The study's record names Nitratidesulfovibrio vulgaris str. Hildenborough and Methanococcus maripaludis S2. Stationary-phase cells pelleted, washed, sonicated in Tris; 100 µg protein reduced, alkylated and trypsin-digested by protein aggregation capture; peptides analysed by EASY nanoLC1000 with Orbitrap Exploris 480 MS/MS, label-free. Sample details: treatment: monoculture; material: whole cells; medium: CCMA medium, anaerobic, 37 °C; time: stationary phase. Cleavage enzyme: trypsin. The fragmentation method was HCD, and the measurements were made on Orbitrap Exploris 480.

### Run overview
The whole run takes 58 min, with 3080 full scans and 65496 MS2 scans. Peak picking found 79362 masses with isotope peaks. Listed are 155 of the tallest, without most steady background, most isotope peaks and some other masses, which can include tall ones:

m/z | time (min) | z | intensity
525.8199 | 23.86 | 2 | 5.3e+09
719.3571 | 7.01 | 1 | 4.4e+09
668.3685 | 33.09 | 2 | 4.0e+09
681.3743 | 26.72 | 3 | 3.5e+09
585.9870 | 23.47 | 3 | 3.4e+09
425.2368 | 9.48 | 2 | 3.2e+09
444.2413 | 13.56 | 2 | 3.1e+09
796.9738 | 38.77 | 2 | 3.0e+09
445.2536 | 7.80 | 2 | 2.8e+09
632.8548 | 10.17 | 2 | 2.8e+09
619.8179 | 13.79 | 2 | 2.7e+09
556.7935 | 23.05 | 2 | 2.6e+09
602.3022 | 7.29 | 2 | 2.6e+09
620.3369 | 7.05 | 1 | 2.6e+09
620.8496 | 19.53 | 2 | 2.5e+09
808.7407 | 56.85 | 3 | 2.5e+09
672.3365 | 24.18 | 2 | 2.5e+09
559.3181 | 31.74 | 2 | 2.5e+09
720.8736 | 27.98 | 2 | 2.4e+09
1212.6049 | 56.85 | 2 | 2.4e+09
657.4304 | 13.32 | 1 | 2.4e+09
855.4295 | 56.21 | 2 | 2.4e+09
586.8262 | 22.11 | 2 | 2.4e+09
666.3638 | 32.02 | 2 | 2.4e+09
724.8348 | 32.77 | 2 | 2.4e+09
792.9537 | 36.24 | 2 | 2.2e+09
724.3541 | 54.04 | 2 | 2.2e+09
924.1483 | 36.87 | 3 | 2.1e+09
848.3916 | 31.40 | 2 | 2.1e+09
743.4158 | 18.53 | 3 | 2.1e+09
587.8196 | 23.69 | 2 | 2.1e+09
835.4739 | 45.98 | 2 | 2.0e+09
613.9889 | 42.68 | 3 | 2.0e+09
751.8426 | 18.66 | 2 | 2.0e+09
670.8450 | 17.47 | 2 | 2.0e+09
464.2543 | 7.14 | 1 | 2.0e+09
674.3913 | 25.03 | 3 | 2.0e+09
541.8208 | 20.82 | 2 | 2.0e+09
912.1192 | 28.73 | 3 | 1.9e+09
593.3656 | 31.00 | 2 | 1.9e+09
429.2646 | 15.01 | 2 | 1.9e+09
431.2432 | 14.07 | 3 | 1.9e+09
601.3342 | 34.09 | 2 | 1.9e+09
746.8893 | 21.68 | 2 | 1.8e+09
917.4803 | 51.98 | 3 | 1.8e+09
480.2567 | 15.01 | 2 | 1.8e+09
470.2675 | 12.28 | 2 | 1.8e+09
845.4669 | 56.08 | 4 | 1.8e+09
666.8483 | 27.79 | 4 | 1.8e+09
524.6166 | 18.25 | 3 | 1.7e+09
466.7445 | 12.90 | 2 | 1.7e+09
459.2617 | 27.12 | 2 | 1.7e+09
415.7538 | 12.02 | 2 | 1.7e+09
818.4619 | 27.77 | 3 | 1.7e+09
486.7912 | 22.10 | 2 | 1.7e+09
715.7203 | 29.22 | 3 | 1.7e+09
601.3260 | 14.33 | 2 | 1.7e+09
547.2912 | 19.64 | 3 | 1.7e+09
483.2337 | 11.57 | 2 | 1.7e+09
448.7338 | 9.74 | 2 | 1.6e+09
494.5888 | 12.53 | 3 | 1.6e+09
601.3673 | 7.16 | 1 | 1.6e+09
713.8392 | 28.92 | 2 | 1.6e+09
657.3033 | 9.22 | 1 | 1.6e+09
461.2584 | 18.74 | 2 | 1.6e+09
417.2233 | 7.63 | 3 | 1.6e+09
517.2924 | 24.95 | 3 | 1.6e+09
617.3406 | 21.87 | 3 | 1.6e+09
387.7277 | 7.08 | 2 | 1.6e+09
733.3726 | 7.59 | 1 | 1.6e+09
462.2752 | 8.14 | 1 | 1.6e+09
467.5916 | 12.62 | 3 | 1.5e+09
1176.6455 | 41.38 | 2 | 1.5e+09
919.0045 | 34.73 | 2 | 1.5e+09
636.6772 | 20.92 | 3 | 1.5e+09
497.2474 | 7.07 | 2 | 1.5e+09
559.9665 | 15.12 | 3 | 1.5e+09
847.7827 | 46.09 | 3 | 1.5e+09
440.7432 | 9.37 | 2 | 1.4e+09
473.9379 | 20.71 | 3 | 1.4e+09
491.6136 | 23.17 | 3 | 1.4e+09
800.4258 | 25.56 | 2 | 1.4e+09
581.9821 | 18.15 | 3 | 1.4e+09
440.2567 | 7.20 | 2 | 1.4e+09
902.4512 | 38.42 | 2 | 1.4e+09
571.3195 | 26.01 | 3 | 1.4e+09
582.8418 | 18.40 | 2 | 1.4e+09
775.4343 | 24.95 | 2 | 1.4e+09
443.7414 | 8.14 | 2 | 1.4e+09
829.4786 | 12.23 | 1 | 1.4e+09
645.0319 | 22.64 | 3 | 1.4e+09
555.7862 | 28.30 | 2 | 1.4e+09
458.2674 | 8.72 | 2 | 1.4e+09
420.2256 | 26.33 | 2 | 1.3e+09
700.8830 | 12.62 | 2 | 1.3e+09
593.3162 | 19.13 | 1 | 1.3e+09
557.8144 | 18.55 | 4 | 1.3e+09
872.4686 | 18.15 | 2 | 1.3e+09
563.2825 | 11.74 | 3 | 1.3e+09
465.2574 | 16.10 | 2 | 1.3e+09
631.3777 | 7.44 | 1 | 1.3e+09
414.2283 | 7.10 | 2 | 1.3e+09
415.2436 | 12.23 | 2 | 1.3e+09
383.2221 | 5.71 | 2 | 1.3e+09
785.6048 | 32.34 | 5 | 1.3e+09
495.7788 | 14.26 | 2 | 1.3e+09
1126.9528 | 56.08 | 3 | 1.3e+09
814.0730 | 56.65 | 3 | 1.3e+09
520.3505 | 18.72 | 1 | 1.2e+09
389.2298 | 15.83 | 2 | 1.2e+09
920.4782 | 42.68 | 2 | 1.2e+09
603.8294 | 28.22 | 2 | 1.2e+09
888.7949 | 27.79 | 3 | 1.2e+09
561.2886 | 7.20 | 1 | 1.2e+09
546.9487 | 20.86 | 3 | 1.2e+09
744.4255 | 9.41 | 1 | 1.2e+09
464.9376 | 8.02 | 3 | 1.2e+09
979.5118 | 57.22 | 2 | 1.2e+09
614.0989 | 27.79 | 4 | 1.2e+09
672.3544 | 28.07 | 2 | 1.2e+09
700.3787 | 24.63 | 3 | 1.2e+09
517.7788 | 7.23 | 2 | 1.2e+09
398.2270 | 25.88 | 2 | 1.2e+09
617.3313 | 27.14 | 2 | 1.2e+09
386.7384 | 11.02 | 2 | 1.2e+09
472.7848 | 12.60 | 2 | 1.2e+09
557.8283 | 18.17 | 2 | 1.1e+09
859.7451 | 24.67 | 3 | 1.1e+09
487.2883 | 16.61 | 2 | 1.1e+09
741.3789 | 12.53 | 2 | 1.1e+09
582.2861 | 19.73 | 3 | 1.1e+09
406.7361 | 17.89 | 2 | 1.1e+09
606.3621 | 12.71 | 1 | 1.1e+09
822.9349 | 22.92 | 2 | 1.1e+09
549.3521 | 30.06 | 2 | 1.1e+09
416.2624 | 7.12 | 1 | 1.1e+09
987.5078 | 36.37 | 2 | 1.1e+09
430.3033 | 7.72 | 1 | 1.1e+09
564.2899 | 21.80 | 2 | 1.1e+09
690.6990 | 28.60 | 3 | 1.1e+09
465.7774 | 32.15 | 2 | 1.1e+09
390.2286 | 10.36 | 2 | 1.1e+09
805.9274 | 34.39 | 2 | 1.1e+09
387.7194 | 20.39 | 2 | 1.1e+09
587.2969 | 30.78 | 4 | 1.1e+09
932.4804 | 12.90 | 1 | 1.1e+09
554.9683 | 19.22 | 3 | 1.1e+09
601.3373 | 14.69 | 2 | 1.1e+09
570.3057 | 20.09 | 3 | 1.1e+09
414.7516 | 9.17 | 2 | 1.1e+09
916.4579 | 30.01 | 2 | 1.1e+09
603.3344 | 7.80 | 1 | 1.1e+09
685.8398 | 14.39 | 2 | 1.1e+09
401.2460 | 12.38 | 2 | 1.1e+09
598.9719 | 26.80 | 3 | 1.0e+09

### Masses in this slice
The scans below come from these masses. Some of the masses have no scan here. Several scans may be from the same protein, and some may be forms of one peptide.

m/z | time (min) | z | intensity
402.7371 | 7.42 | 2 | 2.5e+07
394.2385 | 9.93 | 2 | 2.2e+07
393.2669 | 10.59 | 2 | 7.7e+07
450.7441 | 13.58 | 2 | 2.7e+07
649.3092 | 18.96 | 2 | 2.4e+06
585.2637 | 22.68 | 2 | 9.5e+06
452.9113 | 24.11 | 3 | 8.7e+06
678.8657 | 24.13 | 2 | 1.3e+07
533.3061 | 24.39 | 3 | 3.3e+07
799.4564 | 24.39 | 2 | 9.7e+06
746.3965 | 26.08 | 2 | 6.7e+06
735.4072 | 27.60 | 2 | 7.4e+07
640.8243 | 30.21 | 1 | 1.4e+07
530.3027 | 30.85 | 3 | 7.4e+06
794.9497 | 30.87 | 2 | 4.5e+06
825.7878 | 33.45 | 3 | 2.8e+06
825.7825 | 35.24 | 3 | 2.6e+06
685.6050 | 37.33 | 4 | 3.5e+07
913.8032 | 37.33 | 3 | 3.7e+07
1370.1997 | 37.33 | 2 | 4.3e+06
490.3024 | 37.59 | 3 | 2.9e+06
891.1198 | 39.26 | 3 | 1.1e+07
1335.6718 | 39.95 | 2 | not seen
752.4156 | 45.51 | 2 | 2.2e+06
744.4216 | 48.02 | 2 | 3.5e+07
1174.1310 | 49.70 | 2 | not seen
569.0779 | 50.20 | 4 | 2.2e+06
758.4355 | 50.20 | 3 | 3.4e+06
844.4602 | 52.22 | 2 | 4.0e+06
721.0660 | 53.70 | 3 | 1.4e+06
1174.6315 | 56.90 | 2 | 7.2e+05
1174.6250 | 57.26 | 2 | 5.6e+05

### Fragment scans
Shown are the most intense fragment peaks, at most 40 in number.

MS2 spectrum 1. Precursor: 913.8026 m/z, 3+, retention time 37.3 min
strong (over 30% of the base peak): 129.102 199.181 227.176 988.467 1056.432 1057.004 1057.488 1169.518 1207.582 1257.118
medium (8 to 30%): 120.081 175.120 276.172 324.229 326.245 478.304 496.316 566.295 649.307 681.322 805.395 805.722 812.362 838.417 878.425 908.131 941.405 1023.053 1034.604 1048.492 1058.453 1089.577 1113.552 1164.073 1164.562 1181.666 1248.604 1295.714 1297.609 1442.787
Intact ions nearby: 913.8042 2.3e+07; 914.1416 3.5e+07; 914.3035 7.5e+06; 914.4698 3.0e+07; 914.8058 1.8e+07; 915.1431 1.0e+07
Explained peaks: {"y1 +R": 175.120, "y4 +EYV": 566.295, "y5 +D": 681.322, "y6 +M": 812.362, "y7 +E": 941.405, "y8 +D": 1056.432, "y9 +I": 1169.518, "y10 +K": 1297.609, "y10++": 649.307, "y16++": 988.467, "y17++ +H": 1057.004, "y19++ +TI": 1164.073, "y20++ +S": 1207.582, "y21++ +V": 1257.118, "y21+++": 838.417, "b2 +LI": 227.176, "b3 +V": 326.245, "b10": 1034.604, "b11 +F": 1181.666, "b12 +N": 1295.714, "b13 +F": 1442.787, "y17-NH3++": 1048.492, "y21-NH3++": 1248.604, "b5-H2O": 496.316, "a2": 199.181, "precursor-NH3+++": 908.131, "FK internal": 276.172, "imm. F": 120.081}
Matches:
1) LIVSTIHGNVFNFKIDEMDEYVR 0.99
From: Conserved archaeal protein (MMP0083, Q6M135)

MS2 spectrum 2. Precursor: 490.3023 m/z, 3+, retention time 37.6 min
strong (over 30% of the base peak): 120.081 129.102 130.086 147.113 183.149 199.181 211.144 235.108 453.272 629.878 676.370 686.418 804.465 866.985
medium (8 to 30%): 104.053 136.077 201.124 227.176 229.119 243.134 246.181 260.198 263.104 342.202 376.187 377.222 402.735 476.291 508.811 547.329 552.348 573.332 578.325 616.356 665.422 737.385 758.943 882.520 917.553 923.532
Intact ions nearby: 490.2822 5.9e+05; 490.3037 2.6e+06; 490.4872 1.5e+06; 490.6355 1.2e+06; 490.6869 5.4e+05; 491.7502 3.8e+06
Explained peaks: {"y1 +K": 147.113, "y2 +V": 246.181, "y3 +M": 377.222, "y4 +V": 476.291, "y5 +A": 547.329, "y6 +E": 676.370, "y7 +K": 804.465, "y7++": 402.735, "y8 +L": 917.553, "y9++ +V": 508.811, "y10++ +E": 573.332, "y11++ +L": 629.878, "y12++ +I": 686.418, "b2 +PI": 211.144, "b4 +LE": 453.272, "b5 +V": 552.348, "b6 +L": 665.422, "y1-H2O": 129.102, "y1-NH3": 130.086, "a2": 183.149, "IL-CO internal": 199.181, "EV-CO internal": 201.124, "IL internal": 227.176, "EV internal": 229.119, "LE internal": 243.134, "LEV internal": 342.202, "imm. M": 104.053}
Matches:
1) PILEVLKEAVMVK 0.99
From: Conserved archaeal protein (MMP0083, Q6M135)

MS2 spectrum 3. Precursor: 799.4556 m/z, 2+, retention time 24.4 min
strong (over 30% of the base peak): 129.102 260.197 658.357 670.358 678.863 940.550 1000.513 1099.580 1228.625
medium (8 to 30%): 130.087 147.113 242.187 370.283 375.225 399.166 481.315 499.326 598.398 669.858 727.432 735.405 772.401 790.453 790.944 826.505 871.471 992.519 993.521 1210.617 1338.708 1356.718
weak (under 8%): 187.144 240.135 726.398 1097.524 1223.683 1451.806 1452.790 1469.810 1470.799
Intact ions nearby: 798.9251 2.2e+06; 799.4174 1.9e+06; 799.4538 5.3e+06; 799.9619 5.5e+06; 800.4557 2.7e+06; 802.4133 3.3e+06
Explained peaks: {"y1 +K": 147.113, "y2 +I": 260.197, "y3 +D": 375.225, "y5 +PW": 658.357, "y6 +N": 772.401, "y7 +V": 871.471, "y8 +E": 1000.513, "y9 +V": 1099.580, "y10 +E": 1228.625, "y11 +K": 1356.718, "y11++": 678.863, "y12 +L": 1469.810, "y12++": 735.405, "b2 +KL": 242.187, "b3 +K": 370.283, "b4 +E": 499.326, "b5 +V": 598.398, "b6 +E": 727.432, "b7 +V": 826.505, "b8 +N": 940.550, "b10 +PW": 1223.683, "b11 +D": 1338.708, "b11++": 669.858, "b12++ +I": 726.398, "y1-H2O": 129.102, "y1-NH3": 130.087, "y10-H2O": 1210.617, "y12-NH3": 1452.790, "b4-H2O": 481.315, "precursor-H2O++": 790.453, "precursor-NH3++": 790.944, "PWD internal": 399.166, "b11++ iso1": 670.358}
Matches:
1) KLKEVEVNPWDIK 0.98
From: Conserved archaeal protein (MMP0083, Q6M135)

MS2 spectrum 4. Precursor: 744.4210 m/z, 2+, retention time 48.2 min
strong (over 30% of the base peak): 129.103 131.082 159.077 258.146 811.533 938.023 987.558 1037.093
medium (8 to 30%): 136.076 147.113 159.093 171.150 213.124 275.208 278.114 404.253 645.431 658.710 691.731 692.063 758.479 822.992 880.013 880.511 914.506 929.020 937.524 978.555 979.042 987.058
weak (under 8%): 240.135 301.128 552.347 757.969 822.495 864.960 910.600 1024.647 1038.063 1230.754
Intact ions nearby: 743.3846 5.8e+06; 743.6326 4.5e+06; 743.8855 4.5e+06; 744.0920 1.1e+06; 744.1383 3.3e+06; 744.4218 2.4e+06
Explained peaks: {"y1 +K": 147.113, "y7": 811.533, "y8 +V": 910.600, "y9 +N": 1024.647, "b2 +YN": 278.114, "y1-H2O": 129.103, "imm. Y": 136.076, "imm. W": 159.093}
Matches:
1) YNWNVPILEVLK 0.90
From: Conserved archaeal protein (MMP0083, Q6M135)

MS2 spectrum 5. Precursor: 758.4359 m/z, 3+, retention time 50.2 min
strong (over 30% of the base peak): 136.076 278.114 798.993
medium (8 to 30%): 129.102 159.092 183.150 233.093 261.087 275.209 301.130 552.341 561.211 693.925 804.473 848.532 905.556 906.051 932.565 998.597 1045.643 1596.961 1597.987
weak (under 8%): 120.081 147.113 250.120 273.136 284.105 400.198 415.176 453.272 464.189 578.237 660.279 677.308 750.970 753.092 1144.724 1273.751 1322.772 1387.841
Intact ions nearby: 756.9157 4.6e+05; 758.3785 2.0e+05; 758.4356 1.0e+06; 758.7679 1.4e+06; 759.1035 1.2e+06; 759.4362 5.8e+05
Relative to scan 4, the neutral mass is about 785.46 Da heavier. The peaks in common include scan 4's b2 and y1. Shifted by that mass: that scan's y7 to 1596.961 (y14 here).
Explained peaks: {"y1 +K": 147.113, "y2 +K": 275.209, "y7": 804.473, "y8 +K": 932.565, "y9 +L": 1045.643, "y10 +V": 1144.724, "y11 +E": 1273.751, "y12++ +L": 693.925, "y14 +PI": 1596.961, "y14++": 798.993, "y15++ +V": 848.532, "y16++ +N": 905.556, "y17++ +W": 998.597, "b2 +YN": 278.114, "b3 +W": 464.189, "b4 +N": 578.237, "b5 +V": 677.308, "y1-H2O": 129.102, "b2-NH3": 261.087, "b4-NH3": 561.211, "b5-NH3": 660.279, "a2": 250.120, "NW-CO internal": 273.136, "NW internal": 301.130, "WNV internal": 400.198, "NWN internal": 415.176, "PILE internal": 453.272, "PILEV internal": 552.341, "imm. Y": 136.076, "imm. W": 159.092, "y16++ iso1": 906.051}
Matches:
1) YNWNVPILEVLKEAVMVKK 0.99
From: Conserved archaeal protein (MMP0083, Q6M135)

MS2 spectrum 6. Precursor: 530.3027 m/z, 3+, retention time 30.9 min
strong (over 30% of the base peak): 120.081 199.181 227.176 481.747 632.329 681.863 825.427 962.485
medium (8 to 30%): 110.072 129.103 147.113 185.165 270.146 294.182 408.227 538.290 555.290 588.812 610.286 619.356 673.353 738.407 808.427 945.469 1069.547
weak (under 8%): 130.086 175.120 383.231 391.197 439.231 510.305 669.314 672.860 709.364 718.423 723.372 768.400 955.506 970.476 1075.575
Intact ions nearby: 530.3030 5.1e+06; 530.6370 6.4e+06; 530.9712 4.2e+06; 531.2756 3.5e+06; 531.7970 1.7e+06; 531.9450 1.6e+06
Against scan 1, the neutral mass is about 1150.50 Da lighter. The peaks in common include that scan's b2. Moved by the same mass, divided by the ion's charge: scan 1's y10 to 147.113 (y1 here), y17++ to 481.747 (y8++ here), y19++ to 588.812 (y10++ here), y20++ to 632.329 (y11++ here), y21++ to 681.863 (y12++ here).
Explained peaks: {"y1 +K": 147.113, "y2 +F": 294.182, "y3 +N": 408.227, "y4 +F": 555.290, "y6 +NV": 768.400, "y7 +G": 825.427, "y8 +H": 962.485, "y8++": 481.747, "y9 +I": 1075.575, "y9++": 538.290, "y10++ +T": 588.812, "y11++ +S": 632.329, "y12++ +V": 681.863, "y13++ +I": 738.407, "b2 +LI": 227.176, "y1-H2O": 129.103, "y1-NH3": 130.086, "y3-NH3": 391.197, "y12-H2O++": 672.860, "y12-NH3++": 673.353, "a2": 199.181, "STIH internal": 439.231, "imm. H": 110.072, "imm. F": 120.081}
Matches:
1) LIVSTIHGNVFNFK 0.99
From: Conserved archaeal protein (MMP0083, Q6M135)

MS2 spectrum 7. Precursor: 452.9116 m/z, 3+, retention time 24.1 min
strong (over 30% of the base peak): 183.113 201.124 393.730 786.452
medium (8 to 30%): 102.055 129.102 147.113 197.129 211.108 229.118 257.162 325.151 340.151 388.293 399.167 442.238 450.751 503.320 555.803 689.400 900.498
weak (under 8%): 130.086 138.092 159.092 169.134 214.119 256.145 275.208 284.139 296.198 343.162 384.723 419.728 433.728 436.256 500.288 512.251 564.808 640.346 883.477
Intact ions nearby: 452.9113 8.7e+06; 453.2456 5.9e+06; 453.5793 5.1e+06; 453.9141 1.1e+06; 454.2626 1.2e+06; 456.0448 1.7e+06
Explained peaks: {"y1 +K": 147.113, "y2 +K": 275.208, "y3 +I": 388.293, "y4 +D": 503.320, "y5 +W": 689.400, "y6 +P": 786.452, "y6++": 393.730, "y7 +N": 900.498, "y7++": 450.751, "y8++ +V": 500.288, "y9++ +E": 564.808, "b2 +EV": 229.118, "y1-H2O": 129.102, "y1-NH3": 130.086, "y6-H2O++": 384.723, "y7-NH3": 883.477, "y7-NH3++": 442.238, "y9-H2O++": 555.803, "b2-H2O": 211.108, "b3-H2O": 340.151, "a1": 102.055, "a2": 201.124, "VN internal": 214.119, "PW-CO internal": 256.145, "PW internal": 284.139, "EVN-H2O internal": 325.151, "EVN internal": 343.162, "PWD internal": 399.167, "PWDI internal": 512.251, "PWDIK internal": 640.346, "imm. W": 159.092}
Matches:
1) EVEVNPWDIKK 0.99
From: Conserved archaeal protein (MMP0083, Q6M135)

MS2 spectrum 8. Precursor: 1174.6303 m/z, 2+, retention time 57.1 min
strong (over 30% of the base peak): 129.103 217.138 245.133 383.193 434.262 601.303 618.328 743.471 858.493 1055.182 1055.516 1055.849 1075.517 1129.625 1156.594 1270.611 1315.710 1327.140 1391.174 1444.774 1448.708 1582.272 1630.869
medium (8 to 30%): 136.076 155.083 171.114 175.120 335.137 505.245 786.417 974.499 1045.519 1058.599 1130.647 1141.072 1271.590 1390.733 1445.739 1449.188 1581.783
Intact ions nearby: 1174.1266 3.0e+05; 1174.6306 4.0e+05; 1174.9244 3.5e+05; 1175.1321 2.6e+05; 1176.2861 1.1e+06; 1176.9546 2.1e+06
Explained peaks: {"y4": 434.262, "y7 +PVI": 743.471, "y8 +D": 858.493, "y10 +SI": 1058.599, "y11 +A": 1129.625, "y13 +GE": 1315.710, "y14 +E": 1444.774, "y16 +SV": 1630.869, "b2 +AV": 171.114, "b6": 618.328, "y1-H2O": 129.103, "b6-NH3": 601.303, "b8-H2O": 786.417, "NGY internal": 335.137, "imm. Y": 136.076}
Matches:
1) AVINGYVSVEGEASIDPVISLSK selected as M+1 0.90
From: Conserved archaeal protein (MMP0083, Q6M135)

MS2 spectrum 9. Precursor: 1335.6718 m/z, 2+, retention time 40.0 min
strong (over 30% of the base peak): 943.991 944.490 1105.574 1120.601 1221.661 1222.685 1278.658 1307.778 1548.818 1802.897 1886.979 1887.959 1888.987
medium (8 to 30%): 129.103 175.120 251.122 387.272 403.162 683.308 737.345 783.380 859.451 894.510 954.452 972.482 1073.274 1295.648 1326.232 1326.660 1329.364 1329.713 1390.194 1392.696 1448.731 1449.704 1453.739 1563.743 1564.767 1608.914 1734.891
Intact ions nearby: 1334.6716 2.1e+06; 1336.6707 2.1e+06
Explained peaks: {"y1 +R": 175.120, "y3 +LV": 387.272, "y8": 894.510, "y10 +PE": 1120.601, "y11 +T": 1221.661, "y12 +G": 1278.658, "y15 +GNV": 1548.818, "y17 +SV": 1734.891, "b15": 1449.704, "y17-NH3++": 859.451, "b4-H2O": 403.162, "precursor-H2O++": 1326.660}
Matches:
1) DFTGISSDISVGNVGTPEGYSTVLVR 0.90
From: Conserved archaeal protein (MMP0083, Q6M135)

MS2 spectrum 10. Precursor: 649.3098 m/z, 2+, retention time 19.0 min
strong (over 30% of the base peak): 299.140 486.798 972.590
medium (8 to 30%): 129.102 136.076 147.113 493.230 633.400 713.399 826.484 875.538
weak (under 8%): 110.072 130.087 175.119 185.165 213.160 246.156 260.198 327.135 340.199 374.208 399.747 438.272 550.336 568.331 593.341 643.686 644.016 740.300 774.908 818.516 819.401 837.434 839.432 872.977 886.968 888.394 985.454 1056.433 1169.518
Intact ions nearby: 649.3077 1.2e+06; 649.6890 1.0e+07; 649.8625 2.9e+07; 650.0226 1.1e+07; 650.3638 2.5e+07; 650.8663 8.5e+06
Relative to scan 1, the neutral mass is about 1441.78 Da lighter. Recurring here: that scan's y1, y8 and y9.
Explained peaks: {"y1 +R": 175.119, "y8": 1056.433, "y9 +I": 1169.518, "imm. Y": 136.076}
Matches:
1) KIDEMDEYVR 0.65
From: Conserved archaeal protein (MMP0083, Q6M135), if the peptide is right

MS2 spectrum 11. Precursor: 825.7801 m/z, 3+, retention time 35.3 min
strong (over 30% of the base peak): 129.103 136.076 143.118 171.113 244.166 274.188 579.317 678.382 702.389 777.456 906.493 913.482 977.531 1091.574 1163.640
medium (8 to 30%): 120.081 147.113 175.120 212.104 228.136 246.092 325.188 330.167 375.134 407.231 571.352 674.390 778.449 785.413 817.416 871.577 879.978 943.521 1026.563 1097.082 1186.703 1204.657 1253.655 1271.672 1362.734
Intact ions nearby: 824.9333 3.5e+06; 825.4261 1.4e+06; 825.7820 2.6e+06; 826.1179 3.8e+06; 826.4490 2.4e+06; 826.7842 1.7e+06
Explained peaks: {"y1 +K": 147.113, "y11": 1186.703, "y17++": 879.978, "b2 +AV": 171.113, "y1-H2O": 129.103, "a2": 143.118, "imm. Y": 136.076}
Matches:
1) AVINGYVSVEGEASIDPVISLSKK 0.60
From: Conserved archaeal protein (MMP0083, Q6M135), if the peptide is right

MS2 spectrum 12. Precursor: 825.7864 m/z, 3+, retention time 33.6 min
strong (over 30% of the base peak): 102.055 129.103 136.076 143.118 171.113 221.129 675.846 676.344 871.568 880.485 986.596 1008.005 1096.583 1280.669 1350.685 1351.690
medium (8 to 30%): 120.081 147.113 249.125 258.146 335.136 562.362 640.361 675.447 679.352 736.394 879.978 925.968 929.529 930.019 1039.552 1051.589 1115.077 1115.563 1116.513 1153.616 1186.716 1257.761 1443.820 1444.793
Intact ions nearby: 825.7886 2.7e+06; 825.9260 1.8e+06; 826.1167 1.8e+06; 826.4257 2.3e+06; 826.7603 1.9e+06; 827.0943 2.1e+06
Explained peaks: {"y1 +K": 147.113, "y5": 562.362, "y6 +I": 675.447, "y8 +PV": 871.568, "y9 +D": 986.596, "y11 +SI": 1186.716, "y12 +A": 1257.761, "y14 +GE": 1443.820, "y17++ +SVE": 879.978, "y18++ +V": 929.529, "y20++ +GY": 1039.552, "y21++ +N": 1096.583, "b2 +AV": 171.113, "y1-H2O": 129.103, "a2": 143.118, "NGY internal": 335.136, "imm. E": 102.055, "imm. Y": 136.076, "y17++ iso1": 880.485}
Matches:
1) AVINGYVSVEGEASIDPVISLSKK 0.99
From: Conserved archaeal protein (MMP0083, Q6M135)

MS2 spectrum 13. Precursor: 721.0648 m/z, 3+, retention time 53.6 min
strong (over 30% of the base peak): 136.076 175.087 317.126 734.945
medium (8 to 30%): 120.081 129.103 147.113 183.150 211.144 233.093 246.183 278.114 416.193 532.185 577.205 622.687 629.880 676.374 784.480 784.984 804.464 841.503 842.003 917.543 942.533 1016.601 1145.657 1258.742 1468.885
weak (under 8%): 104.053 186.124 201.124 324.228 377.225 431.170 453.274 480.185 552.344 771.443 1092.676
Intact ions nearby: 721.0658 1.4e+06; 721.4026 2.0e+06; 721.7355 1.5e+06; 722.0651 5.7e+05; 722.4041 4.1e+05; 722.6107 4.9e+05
Relative to scan 5, this peptide measures about 112.11 Da lighter. The peaks in common include scan 5's b2 and y1. Moved by the same mass, divided by the ion's charge: that scan's y17++ to 942.533 (y16++ here).
Explained peaks: {"y1 +K": 147.113, "y2 +V": 246.183, "y3 +M": 377.225, "y6 +EAV": 676.374, "y7 +K": 804.464, "y8 +L": 917.543, "y9 +V": 1016.601, "y10 +E": 1145.657, "y11 +L": 1258.742, "y11++": 629.880, "y13 +PI": 1468.885, "y13++": 734.945, "y14++ +V": 784.480, "y15++ +N": 841.503, "y16++ +W[Oxidation]": 942.533, "b2 +YN": 278.114, "b3 +W[Oxidation]": 480.185, "y1-H2O": 129.103, "b4-NH3": 577.205, "PI-CO internal": 183.150, "PI internal": 211.144, "NW[Oxidation] internal": 317.126, "PIL internal": 324.228, "W[Oxidation]NV internal": 416.193, "NW[Oxidation]N internal": 431.170, "PILE internal": 453.274, "PILEV internal": 552.344, "imm. M": 104.053, "imm. Y": 136.076, "y14++ iso1": 784.984, "y15++ iso1": 842.003}
Matches:
1) YNW[Oxidation]NVPILEVLKEAVMVK 0.90
From: Conserved archaeal protein (MMP0083, Q6M135)

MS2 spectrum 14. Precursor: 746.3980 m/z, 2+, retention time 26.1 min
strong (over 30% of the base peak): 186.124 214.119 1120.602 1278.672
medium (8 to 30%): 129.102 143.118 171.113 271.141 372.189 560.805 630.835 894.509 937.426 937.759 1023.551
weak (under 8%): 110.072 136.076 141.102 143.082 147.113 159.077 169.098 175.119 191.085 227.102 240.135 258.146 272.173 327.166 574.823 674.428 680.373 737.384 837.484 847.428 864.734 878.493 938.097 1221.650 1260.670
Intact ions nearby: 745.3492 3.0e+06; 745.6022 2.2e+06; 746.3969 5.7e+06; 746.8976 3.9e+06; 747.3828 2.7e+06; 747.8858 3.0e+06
Against scan 9, the neutral mass is about 1178.55 Da lighter. Recurring here: that scan's y1, y8, y10, y11 and y12.
Explained peaks: {"y1 +R": 175.119, "y6": 674.428, "y7 +Y": 837.484, "y8 +G": 894.509, "y9 +E": 1023.551, "y10 +P": 1120.602, "y10++": 560.805, "y11 +T": 1221.650, "y12 +G": 1278.672, "b2 +NV": 214.119, "b3 +G": 271.141, "b4 +T": 372.189, "y12-H2O": 1260.670, "y12-H2O++": 630.835, "y13-H2O++": 680.373, "a2": 186.124, "precursor-H2O++": 737.384, "GT internal": 159.077, "PE internal": 227.102, "VGT-H2O internal": 240.135, "VGT internal": 258.146, "imm. Y": 136.076}
Matches:
1) NVGTPEGYSTVLVR 0.99
From: Conserved archaeal protein (MMP0083, Q6M135)

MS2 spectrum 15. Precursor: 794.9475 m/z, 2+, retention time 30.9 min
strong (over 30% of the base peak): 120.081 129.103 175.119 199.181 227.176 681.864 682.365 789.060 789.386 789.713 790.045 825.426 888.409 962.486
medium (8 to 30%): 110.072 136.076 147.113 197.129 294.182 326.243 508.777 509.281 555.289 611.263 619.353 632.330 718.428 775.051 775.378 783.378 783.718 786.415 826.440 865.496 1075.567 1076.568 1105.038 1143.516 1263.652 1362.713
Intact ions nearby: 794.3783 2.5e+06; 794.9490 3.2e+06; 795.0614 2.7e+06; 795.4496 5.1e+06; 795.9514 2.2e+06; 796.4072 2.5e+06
The same neutral mass as scan 6, at another charge and at about the same time. Recurring here: that scan's y1, y2, y4, y7, y8, y9, y11++ and y12++.
Explained peaks: {"y1 +K": 147.113, "y2 +F": 294.182, "y4 +FN": 555.289, "y7 +GNV": 825.426, "y8 +H": 962.486, "y9 +I": 1075.567, "y11 +ST": 1263.652, "y11++": 632.330, "y12 +V": 1362.713, "y12++": 681.864, "b2 +LI": 227.176, "b3 +V": 326.243, "y1-H2O": 129.103, "a2": 199.181, "imm. H": 110.072, "imm. F": 120.081, "y12++ iso1": 682.365, "y9 iso1": 1076.568}
Matches:
1) LIVSTIHGNVFNFK 0.99
From: Conserved archaeal protein (MMP0083, Q6M135)

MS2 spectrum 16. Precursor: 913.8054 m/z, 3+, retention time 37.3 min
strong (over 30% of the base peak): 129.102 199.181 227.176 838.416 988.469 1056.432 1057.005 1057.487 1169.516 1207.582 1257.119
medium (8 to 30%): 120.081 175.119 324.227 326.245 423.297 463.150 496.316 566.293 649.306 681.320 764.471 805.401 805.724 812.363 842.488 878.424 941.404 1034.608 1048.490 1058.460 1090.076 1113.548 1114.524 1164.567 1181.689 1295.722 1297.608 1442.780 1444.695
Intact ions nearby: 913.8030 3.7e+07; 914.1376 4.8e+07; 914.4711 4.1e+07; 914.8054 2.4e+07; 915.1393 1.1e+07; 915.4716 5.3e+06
Same precursor as scan 1 and at about the same time. Shared peaks include scan 1's y9, y10, y10++, y16++, y17++, y20++, y21++ and y21+++.
Explained peaks: {"y1 +R": 175.119, "y4 +EYV": 566.293, "y5 +D": 681.320, "y6 +M": 812.363, "y7 +E": 941.404, "y8 +D": 1056.432, "y9 +I": 1169.516, "y10 +K": 1297.608, "y10++": 649.306, "y11 +F": 1444.695, "y16++": 988.469, "y17++ +H": 1057.005, "y18++ +I": 1113.548, "y20++ +ST": 1207.582, "y21++ +V": 1257.119, "y21+++": 838.416, "b2 +LI": 227.176, "b3 +V": 326.245, "b7": 764.471, "b10 +GNV": 1034.608, "b11 +F": 1181.689, "b12 +N": 1295.722, "b13 +F": 1442.780, "b15++ +KI": 842.488, "y17-NH3++": 1048.490, "b5-H2O": 496.316, "a2": 199.181, "imm. F": 120.081}
Matches:
1) LIVSTIHGNVFNFKIDEMDEYVR 0.99
From: Conserved archaeal protein (MMP0083, Q6M135)

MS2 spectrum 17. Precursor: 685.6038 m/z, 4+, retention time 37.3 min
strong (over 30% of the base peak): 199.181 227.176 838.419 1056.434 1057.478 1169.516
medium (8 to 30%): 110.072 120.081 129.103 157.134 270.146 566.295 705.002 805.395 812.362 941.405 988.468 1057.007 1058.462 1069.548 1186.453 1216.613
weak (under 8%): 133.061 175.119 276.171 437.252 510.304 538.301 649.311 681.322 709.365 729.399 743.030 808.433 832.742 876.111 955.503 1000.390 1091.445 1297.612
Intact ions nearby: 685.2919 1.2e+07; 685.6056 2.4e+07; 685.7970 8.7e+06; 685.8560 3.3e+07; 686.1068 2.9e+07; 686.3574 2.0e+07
The same neutral mass as scan 1, in a different charge state and at about the same time. Recurring here: scan 1's y7, y8, y9, y10, y10++, y16++, y17++ and y21+++.
Explained peaks: {"y1 +R": 175.119, "y3 +YV": 437.252, "y4 +E": 566.295, "y5 +D": 681.322, "y6 +M": 812.362, "y7 +E": 941.405, "y8 +D": 1056.434, "y9 +I": 1169.516, "y10 +K": 1297.612, "y10++": 649.311, "y16++": 988.468, "y17++ +H": 1057.007, "y17+++": 705.002, "y20+++ +STI": 805.395, "y21+++ +V": 838.419, "y22+++ +I": 876.111, "b2 +LI": 227.176, "a2": 199.181, "FK internal": 276.171, "imm. H": 110.072, "imm. F": 120.081}
Matches:
1) LIVSTIHGNVFNFKIDEMDEYVR 0.99
From: Conserved archaeal protein (MMP0083, Q6M135)

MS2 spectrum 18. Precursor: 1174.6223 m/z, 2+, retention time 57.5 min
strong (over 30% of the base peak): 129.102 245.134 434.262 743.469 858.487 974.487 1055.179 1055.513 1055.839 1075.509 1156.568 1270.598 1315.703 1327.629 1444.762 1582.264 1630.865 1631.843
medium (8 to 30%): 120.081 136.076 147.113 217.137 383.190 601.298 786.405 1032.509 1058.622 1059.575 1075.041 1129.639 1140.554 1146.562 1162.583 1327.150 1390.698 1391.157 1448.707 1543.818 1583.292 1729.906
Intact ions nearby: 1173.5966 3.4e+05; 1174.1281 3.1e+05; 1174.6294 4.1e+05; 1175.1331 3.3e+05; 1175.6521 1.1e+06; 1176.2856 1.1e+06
Explained peaks: {"y1 +K": 147.113, "y4 +SLS": 434.262, "y7 +PVI": 743.469, "y8 +D": 858.487, "y10 +SI": 1058.622, "y11 +A": 1129.639, "y13 +GE": 1315.703, "y14 +E": 1444.762, "y15 +V": 1543.818, "y16 +S": 1630.865, "y17 +V": 1729.906, "y1-H2O": 129.102, "b6-H2O": 601.298, "imm. Y": 136.076}
Matches:
1) AVIN[Deamidated]GYVSVEGEASIDPVISLSK 0.65
2) AVINGYVSVEGEASIDPVISLSK selected as M+1 0.25
From: Conserved archaeal protein (MMP0083, Q6M135)

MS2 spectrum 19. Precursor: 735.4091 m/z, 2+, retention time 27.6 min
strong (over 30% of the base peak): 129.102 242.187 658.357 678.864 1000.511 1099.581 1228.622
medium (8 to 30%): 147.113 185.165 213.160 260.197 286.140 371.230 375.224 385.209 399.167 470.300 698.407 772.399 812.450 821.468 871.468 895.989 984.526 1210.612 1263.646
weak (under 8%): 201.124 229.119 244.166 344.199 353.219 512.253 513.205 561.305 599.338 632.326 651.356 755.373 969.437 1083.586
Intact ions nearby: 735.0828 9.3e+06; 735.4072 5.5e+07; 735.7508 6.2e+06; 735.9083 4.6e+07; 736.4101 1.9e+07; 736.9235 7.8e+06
Against scan 3, the neutral mass is about 128.09 Da lighter. Recurring here: that scan's y3, y5, y6, y7, y8, y9, y10 and y11++. Moved by the same mass: scan 3's b3 to 242.187 (b2 here), b4 to 371.230 (b3 here), b5 to 470.300 (b4 here), b6 to 599.338 (b5 here), b7 to 698.407 (b6 here).
Explained peaks: {"y1 +K": 147.113, "y2 +I": 260.197, "y3 +D": 375.224, "y4 +W": 561.305, "y5 +P": 658.357, "y6 +N": 772.399, "y7 +V": 871.468, "y8 +E": 1000.511, "y9 +V": 1099.581, "y10 +E": 1228.622, "y11++ +K": 678.864, "b2 +LK": 242.187, "b3 +E": 371.230, "b4 +V": 470.300, "b5 +E": 599.338, "b6 +V": 698.407, "b7 +N": 812.450, "b10 +PWD": 1210.612, "y1-H2O": 129.102, "y6-NH3": 755.373, "b3-H2O": 353.219, "EV-CO internal": 201.124, "EV internal": 229.119, "PWD internal": 399.167, "PWDI internal": 512.253}
Matches:
1) LKEVEVNPWDIK 0.99
From: Conserved archaeal protein (MMP0083, Q6M135)

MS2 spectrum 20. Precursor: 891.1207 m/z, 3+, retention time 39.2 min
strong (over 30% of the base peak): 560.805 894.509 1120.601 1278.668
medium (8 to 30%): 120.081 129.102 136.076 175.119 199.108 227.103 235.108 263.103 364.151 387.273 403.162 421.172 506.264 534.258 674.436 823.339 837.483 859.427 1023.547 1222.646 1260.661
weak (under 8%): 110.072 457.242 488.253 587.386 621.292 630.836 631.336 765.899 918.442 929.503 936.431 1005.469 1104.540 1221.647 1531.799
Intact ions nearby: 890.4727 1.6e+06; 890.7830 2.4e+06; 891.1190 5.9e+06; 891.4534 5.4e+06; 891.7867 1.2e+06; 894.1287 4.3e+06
Explained peaks: {"y1 +R": 175.119, "y3 +LV": 387.273, "y5 +TV": 587.386, "y7 +YS": 837.483, "y8 +G": 894.509, "y9 +E": 1023.547, "y10 +P": 1120.601, "y10++": 560.805, "y11 +T": 1221.647, "y12 +G": 1278.668, "b2 +DF": 263.103, "b3 +T": 364.151, "b4 +G": 421.172, "b5 +I": 534.258, "b6 +S": 621.292, "b8 +SD": 823.339, "b9 +I": 936.431, "y12-H2O": 1260.661, "y12-H2O++": 630.836, "y15-H2O++": 765.899, "b4-H2O": 403.162, "a2": 235.108, "a5": 506.264, "TP internal": 199.108, "PE internal": 227.103, "imm. F": 120.081, "imm. Y": 136.076, "y12-H2O++ iso1": 631.336, "y11 iso1": 1222.646}
Matches:
1) DFTGISSDISVGNVGTPEGYSTVLVR selected as M+1 0.98
From: Conserved archaeal protein (MMP0083, Q6M135)

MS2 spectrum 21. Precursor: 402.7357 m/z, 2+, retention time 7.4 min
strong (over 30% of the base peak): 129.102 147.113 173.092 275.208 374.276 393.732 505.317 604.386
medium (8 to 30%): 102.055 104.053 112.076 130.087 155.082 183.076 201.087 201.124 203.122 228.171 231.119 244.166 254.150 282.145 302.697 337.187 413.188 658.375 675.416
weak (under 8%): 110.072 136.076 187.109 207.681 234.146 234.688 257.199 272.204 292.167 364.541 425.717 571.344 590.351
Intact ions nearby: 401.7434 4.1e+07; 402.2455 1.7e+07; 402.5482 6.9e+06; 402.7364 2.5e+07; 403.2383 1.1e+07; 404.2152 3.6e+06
Explained peaks: {"y1 +K": 147.113, "y2 +K": 275.208, "y3 +V": 374.276, "y4 +M": 505.317, "y5 +V": 604.386, "y5++": 302.697, "b2 +EA": 201.087, "y1-H2O": 129.102, "y1-NH3": 130.087, "y2-H2O": 257.199, "b2-H2O": 183.076, "b3-H2O": 282.145, "b4-H2O": 413.188, "a1": 102.055, "a2": 173.092, "precursor-H2O++": 393.732, "VM-CO internal": 203.122, "VK internal": 228.171, "VM internal": 231.119, "imm. M": 104.053}
Matches:
1) EAVMVKK 0.99
From: Conserved archaeal protein (MMP0083, Q6M135)

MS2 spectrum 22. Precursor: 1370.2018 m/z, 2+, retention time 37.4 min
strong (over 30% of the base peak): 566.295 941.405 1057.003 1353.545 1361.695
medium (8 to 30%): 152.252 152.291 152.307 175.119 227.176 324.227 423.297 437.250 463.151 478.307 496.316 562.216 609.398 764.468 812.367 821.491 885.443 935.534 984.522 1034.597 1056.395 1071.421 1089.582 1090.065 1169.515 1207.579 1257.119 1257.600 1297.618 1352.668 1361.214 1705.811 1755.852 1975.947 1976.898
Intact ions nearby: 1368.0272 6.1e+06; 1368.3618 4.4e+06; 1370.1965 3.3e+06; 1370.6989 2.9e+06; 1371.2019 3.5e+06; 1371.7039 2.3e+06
Same neutral mass as scan 17, in a different charge state and at about the same time. Recurring here: that scan's y1, y3, y4, y6, y7, y9, y10 and y17++.
Explained peaks: {"y1 +R": 175.119, "y3 +YV": 437.250, "y4 +E": 566.295, "y6 +MD": 812.367, "y7 +E": 941.405, "y9 +ID": 1169.515, "y10 +K": 1297.618, "y13 +FNF": 1705.811, "y16 +GNV": 1975.947, "y17++ +H": 1057.003, "y20++ +STI": 1207.579, "y21++ +V": 1257.119, "b2 +LI": 227.176, "b7": 764.468, "b8 +G": 821.491, "b9 +N": 935.534, "b10 +V": 1034.597, "b5-H2O": 496.316, "b6-H2O": 609.398, "precursor-NH3++": 1361.695}
Matches:
1) LIVSTIHGNVFNFKIDEMDEYVR 0.99
From: Conserved archaeal protein (MMP0083, Q6M135)

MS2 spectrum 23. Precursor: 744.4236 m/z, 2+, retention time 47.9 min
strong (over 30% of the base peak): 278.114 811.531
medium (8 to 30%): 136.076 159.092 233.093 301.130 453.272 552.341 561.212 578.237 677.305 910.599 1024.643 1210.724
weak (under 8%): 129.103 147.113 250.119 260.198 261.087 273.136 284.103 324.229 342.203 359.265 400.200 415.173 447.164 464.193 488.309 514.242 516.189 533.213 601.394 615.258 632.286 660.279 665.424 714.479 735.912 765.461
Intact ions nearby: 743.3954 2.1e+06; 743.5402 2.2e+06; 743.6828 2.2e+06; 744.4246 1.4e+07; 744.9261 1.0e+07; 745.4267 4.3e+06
Same precursor as scan 4 and at about the same time. Recurring here: scan 4's b2, y1, y7, y8 and y9.
Explained peaks: {"y1 +K": 147.113, "y2 +L": 260.198, "y3 +V": 359.265, "y4 +E": 488.309, "y5 +L": 601.394, "y6 +I": 714.479, "y7 +P": 811.531, "y8 +V": 910.599, "y9 +N": 1024.643, "y10 +W": 1210.724, "b2 +YN": 278.114, "b3 +W": 464.193, "b4 +N": 578.237, "b5 +V": 677.305, "y1-H2O": 129.103, "b2-NH3": 261.087, "b3-NH3": 447.164, "b4-NH3": 561.212, "b5-NH3": 660.279, "a2": 250.119, "precursor-NH3++": 735.912, "NW-CO internal": 273.136, "NW internal": 301.130, "PIL internal": 324.229, "LEV internal": 342.203, "WNV internal": 400.200, "NWN internal": 415.173, "PILE internal": 453.272, "NWNV internal": 514.242, "PILEV internal": 552.341, "PILEVL internal": 665.424, "imm. Y": 136.076, "imm. W": 159.092}
Matches:
1) YNWNVPILEVLK 0.99
From: Conserved archaeal protein (MMP0083, Q6M135)

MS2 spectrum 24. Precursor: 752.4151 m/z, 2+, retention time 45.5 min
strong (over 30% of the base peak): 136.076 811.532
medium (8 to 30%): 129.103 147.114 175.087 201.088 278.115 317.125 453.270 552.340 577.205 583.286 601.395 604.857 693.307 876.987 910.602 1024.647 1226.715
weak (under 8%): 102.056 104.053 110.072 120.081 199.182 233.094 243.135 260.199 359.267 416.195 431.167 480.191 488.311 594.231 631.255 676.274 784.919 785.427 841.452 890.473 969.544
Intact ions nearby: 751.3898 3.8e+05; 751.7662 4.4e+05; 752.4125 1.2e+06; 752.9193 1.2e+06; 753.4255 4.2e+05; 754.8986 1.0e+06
Compared with scan 23, the neutral mass is about 15.98 Da heavier. Recurring here: scan 23's y1, y2, y3, y4, y5, y7, y8 and y9. Shifted by that mass: that scan's b4 to 594.231, y10 to 1226.715.
Explained peaks: {"y1 +K": 147.114, "y2 +L": 260.199, "y3 +V": 359.267, "y4 +E": 488.311, "y5 +L": 601.395, "y7 +PI": 811.532, "y8 +V": 910.602, "y9 +N": 1024.647, "y10 +W[Oxidation]": 1226.715, "b2 +YN": 278.115, "b3 +W[Oxidation]": 480.191, "b4 +N": 594.231, "b5 +V": 693.307, "y1-H2O": 129.103, "y10-H2O++": 604.857, "b4-NH3": 577.205, "b5-NH3": 676.274, "LE internal": 243.135, "NW[Oxidation] internal": 317.125, "W[Oxidation]NV internal": 416.195, "NW[Oxidation]N internal": 431.167, "PILE internal": 453.270, "PILEV internal": 552.340, "imm. E": 102.056, "imm. Y": 136.076}
Matches:
1) YNW[Oxidation]NVPILEVLK 0.90
From: Conserved archaeal protein (MMP0083, Q6M135)

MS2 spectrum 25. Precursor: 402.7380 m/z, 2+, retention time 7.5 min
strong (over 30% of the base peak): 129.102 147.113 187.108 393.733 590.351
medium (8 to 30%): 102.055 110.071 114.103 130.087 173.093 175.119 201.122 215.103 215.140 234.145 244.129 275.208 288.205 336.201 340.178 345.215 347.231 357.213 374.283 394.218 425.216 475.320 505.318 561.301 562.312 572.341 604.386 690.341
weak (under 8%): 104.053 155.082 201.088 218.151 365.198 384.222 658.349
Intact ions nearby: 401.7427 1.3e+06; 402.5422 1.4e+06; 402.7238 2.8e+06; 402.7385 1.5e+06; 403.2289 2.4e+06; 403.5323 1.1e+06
The same precursor as scan 21 and at about the same time. Recurring here: scan 21's b2, y1, y2, y3, y4 and y5.
Explained peaks: {"y1 +K": 147.113, "y2 +K": 275.208, "y3 +V": 374.283, "y4 +M": 505.318, "y5 +V": 604.386, "b2 +EA": 201.088, "y1-H2O": 129.102, "y1-NH3": 130.087, "a1": 102.055, "a2": 173.093, "precursor-H2O++": 393.733, "precursor-NH3++": 394.218, "imm. M": 104.053}
Matches:
1) EAVMVKK 0.99
From: Conserved archaeal protein (MMP0083, Q6M135)

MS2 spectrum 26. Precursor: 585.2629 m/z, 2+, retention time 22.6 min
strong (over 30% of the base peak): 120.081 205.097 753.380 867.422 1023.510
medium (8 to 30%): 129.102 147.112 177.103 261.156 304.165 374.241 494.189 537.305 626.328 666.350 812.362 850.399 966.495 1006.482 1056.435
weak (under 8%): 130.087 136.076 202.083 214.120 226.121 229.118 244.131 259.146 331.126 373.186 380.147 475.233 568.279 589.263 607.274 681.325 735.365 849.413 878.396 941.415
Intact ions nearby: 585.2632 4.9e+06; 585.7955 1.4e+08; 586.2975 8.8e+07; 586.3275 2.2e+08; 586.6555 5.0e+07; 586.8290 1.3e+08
Compared with scan 1, this peptide measures about 1569.87 Da lighter. Shared peaks include scan 1's y5, y6, y7 and y8.
Explained peaks: {"y5": 681.325, "y6 +M": 812.362, "y7 +E": 941.415, "y8 +D": 1056.435, "b2 +ID": 229.118, "imm. Y": 136.076}
Matches:
1) IDEMDEYVR 0.90
From: Conserved archaeal protein (MMP0083, Q6M135)
Another precursor seems to contribute: FGVNSEYLNK, 2+, precursor 585.80. Ions: y1 147.112, b2 205.097, y2 261.156, b3 304.165, y3 374.241, y4 537.305, y5 666.350, y6 753.380, y7 867.422, y8 966.495, y9 1023.510

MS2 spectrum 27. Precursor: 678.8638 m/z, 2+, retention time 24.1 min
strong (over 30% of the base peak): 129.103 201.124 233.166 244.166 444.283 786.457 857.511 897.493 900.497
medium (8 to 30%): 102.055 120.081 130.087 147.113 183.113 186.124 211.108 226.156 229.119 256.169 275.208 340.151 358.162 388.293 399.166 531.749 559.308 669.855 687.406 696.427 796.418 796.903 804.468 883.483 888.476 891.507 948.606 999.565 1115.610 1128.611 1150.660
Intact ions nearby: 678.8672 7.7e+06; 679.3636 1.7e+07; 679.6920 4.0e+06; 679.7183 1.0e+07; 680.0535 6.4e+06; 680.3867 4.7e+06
Same neutral mass as scan 7, at another charge and at about the same time. Shared peaks include scan 7's b2, y1, y2, y3, y6 and y7.
Explained peaks: {"y1 +K": 147.113, "y2 +K": 275.208, "y3 +I": 388.293, "y6 +PWD": 786.457, "y7 +N": 900.497, "y8 +V": 999.565, "y9 +E": 1128.611, "b2 +EV": 229.119, "b3 +E": 358.162, "y1-H2O": 129.103, "y1-NH3": 130.087, "b2-H2O": 211.108, "b3-H2O": 340.151, "a1": 102.055, "a2": 201.124, "precursor-H2O++": 669.855, "PWD internal": 399.166}
Matches:
1) EVEVNPWDIKK 0.99
From: Conserved archaeal protein (MMP0083, Q6M135)

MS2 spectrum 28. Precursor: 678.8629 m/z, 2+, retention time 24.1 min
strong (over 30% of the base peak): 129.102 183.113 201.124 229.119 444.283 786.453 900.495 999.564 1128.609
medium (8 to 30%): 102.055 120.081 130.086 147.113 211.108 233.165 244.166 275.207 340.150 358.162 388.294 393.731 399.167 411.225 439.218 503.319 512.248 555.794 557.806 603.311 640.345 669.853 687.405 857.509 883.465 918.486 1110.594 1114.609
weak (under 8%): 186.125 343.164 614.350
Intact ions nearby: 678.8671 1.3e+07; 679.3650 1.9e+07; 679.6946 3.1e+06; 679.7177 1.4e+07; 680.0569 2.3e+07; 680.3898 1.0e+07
Same neutral mass as scan 7, in a different charge state and at about the same time. Recurring here: scan 7's b2, y1, y2, y3, y4, y6, y6++ and y7.
Explained peaks: {"y1 +K": 147.113, "y2 +K": 275.207, "y3 +I": 388.294, "y4 +D": 503.319, "y6 +PW": 786.453, "y6++": 393.731, "y7 +N": 900.495, "y8 +V": 999.564, "y9 +E": 1128.609, "b2 +EV": 229.119, "b3 +E": 358.162, "y1-H2O": 129.102, "y1-NH3": 130.086, "y7-NH3": 883.465, "y9-H2O": 1110.594, "b2-H2O": 211.108, "b3-H2O": 340.150, "b4-H2O": 439.218, "a1": 102.055, "a2": 201.124, "precursor-H2O++": 669.853, "EVN internal": 343.164, "PWD internal": 399.167, "PWDI internal": 512.248, "PWDIK internal": 640.345}
Matches:
1) EVEVNPWDIKK 0.99
From: Conserved archaeal protein (MMP0083, Q6M135)

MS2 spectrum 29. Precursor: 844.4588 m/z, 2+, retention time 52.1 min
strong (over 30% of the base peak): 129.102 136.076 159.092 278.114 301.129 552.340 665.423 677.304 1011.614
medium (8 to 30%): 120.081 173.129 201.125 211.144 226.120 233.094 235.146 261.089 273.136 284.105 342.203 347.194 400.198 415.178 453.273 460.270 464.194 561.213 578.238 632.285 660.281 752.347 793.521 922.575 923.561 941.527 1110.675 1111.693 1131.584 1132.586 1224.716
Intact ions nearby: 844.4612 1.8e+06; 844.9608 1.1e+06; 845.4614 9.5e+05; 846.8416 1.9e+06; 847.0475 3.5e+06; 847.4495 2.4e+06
Compared with scan 23, the neutral mass is about 200.07 Da heavier. Shared peaks include that scan's b2, b3, b4 and b5. Shifted by that mass: that scan's y2 to 460.270 (y4 here), y7 to 1011.614 (y9 here), y8 to 1110.675 (y10 here), y9 to 1224.716 (y11 here).
Explained peaks: {"y3 +KEA": 347.194, "y4 +L": 460.270, "y9": 1011.614, "y10 +V": 1110.675, "y11 +N": 1224.716, "b2 +YN": 278.114, "b3 +W": 464.194, "b4 +N": 578.238, "b5 +V": 677.304, "b2-NH3": 261.089, "b4-NH3": 561.213, "b5-NH3": 660.281, "PI internal": 211.144, "NW-CO internal": 273.136, "NW internal": 301.129, "LEV internal": 342.203, "WNV internal": 400.198, "PILE internal": 453.273, "PILEV internal": 552.340, "PILEVL internal": 665.423, "imm. Y": 136.076, "imm. W": 159.092}
Matches:
1) YNWNVPILEVLKEA 0.90
From: Conserved archaeal protein (MMP0083, Q6M135)

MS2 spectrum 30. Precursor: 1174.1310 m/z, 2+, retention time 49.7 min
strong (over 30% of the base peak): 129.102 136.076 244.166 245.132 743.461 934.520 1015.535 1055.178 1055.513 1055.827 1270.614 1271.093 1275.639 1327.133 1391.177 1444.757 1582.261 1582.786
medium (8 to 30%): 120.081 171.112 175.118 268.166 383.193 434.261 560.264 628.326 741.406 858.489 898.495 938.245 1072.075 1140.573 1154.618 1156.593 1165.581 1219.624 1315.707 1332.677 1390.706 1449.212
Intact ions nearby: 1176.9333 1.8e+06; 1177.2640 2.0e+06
Compared with scan 12, the neutral mass is about 128.09 Da lighter. Recurring here: that scan's b2. Moved by the same mass: that scan's y5 to 434.261 (y4 here), y8 to 743.461 (y7 here), y9 to 858.489 (y8 here), y14 to 1315.707 (y13 here).
Explained peaks: {"y4": 434.261, "y7 +PVI": 743.461, "y8 +D": 858.489, "y13": 1315.707, "y14 +E": 1444.757, "b2 +AV": 171.112, "y1-H2O": 129.102, "imm. Y": 136.076}
Matches:
1) AVINGYVSVEGEASIDPVISLSK 0.90
From: Conserved archaeal protein (MMP0083, Q6M135)

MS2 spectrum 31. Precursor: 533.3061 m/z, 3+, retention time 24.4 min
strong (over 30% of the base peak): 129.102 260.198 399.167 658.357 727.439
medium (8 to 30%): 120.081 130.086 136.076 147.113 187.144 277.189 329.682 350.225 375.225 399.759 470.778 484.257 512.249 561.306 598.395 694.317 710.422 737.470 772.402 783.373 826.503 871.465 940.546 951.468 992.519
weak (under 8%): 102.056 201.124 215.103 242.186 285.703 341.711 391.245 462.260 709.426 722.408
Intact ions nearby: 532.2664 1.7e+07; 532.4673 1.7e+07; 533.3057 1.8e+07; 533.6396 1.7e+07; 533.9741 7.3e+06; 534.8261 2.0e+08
The same neutral mass as scan 3, in a different charge state and at about the same time. Recurring here: that scan's b7, b8, y1, y2, y3, y5, y6 and y7.
Explained peaks: {"y1 +K": 147.113, "y2 +I": 260.198, "y3 +D": 375.225, "y4 +W": 561.306, "y5 +P": 658.357, "y5++": 329.682, "y6 +N": 772.402, "y7 +V": 871.465, "b2 +KL": 242.186, "b5 +KEV": 598.395, "b6 +E": 727.439, "b7 +V": 826.503, "b8 +N": 940.546, "b8++": 470.778, "y1-H2O": 129.102, "y1-NH3": 130.086, "b6-H2O": 709.426, "b8-NH3++": 462.260, "PWD internal": 399.167, "PWDI internal": 512.249, "imm. E": 102.056}
Matches:
1) KLKEVEVNPWDIK 0.90
2) KIKELDVNPWDIK 0.05
From: Conserved archaeal protein (MMP0083, Q6M135)

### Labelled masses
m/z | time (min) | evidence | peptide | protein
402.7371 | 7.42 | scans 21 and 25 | EAVMVKK | Conserved archaeal protein (Q6M135)
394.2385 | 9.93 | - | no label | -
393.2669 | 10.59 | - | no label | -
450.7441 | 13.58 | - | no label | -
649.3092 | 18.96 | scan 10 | KIDEMDEYVR (uncertain) | Conserved archaeal protein (Q6M135), if the peptide is right
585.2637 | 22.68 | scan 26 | IDEMDEYVR | Conserved archaeal protein (Q6M135)
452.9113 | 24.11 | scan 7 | EVEVNPWDIKK | Conserved archaeal protein (Q6M135)
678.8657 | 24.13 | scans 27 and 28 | EVEVNPWDIKK | Conserved archaeal protein (Q6M135)
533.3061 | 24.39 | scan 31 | KLKEVEVNPWDIK | Conserved archaeal protein (Q6M135)
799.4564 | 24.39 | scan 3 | KLKEVEVNPWDIK | Conserved archaeal protein (Q6M135)
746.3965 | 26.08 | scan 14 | NVGTPEGYSTVLVR | Conserved archaeal protein (Q6M135)
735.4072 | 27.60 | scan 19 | LKEVEVNPWDIK | Conserved archaeal protein (Q6M135)
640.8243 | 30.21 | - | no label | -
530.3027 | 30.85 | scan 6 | LIVSTIHGNVFNFK | Conserved archaeal protein (Q6M135)
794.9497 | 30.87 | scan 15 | LIVSTIHGNVFNFK | Conserved archaeal protein (Q6M135)
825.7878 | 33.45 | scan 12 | AVINGYVSVEGEASIDPVISLSKK | Conserved archaeal protein (Q6M135)
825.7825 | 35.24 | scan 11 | AVINGYVSVEGEASIDPVISLSKK (uncertain) | Conserved archaeal protein (Q6M135), if the peptide is right
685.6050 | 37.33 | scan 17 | LIVSTIHGNVFNFKIDEMDEYVR | Conserved archaeal protein (Q6M135)
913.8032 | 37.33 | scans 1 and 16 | LIVSTIHGNVFNFKIDEMDEYVR | Conserved archaeal protein (Q6M135)
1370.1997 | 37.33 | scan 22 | LIVSTIHGNVFNFKIDEMDEYVR | Conserved archaeal protein (Q6M135)
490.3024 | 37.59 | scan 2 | PILEVLKEAVMVK | Conserved archaeal protein (Q6M135)
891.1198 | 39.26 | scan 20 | DFTGISSDISVGNVGTPEGYSTVLVR selected as M+1 | Conserved archaeal protein (Q6M135)
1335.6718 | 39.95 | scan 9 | DFTGISSDISVGNVGTPEGYSTVLVR | Conserved archaeal protein (Q6M135)
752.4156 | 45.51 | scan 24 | YNW[Oxidation]NVPILEVLK | Conserved archaeal protein (Q6M135)
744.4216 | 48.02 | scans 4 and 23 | YNWNVPILEVLK | Conserved archaeal protein (Q6M135)
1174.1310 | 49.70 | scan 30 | AVINGYVSVEGEASIDPVISLSK | Conserved archaeal protein (Q6M135)
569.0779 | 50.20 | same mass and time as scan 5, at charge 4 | YNWNVPILEVLKEAVMVKK | Conserved archaeal protein (Q6M135)
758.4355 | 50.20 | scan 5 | YNWNVPILEVLKEAVMVKK | Conserved archaeal protein (Q6M135)
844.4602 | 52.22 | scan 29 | YNWNVPILEVLKEA | Conserved archaeal protein (Q6M135)
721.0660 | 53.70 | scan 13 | YNW[Oxidation]NVPILEVLKEAVMVK | Conserved archaeal protein (Q6M135)
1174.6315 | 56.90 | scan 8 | AVINGYVSVEGEASIDPVISLSK selected as M+1 | Conserved archaeal protein (Q6M135)
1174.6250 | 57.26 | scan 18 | AVIN[Deamidated]GYVSVEGEASIDPVISLSK (uncertain) | Conserved archaeal protein (Q6M135)

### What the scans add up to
- Scans 1, 2, 3, 4, 5, 6, 7, 8, 9, 12, 13, 14, 15, 16, 17, 18, 19, 20, 21, 22, 23, 24, 25, 26, 27, 28, 29, 30 and 31: 16 peptides of Conserved archaeal protein (MMP0083, Q6M135). These scans cover residues 168-186, 240-253, 261-283, 291-316 and 327-350 of its 359 residues. Scans 10 and 11 may belong here too.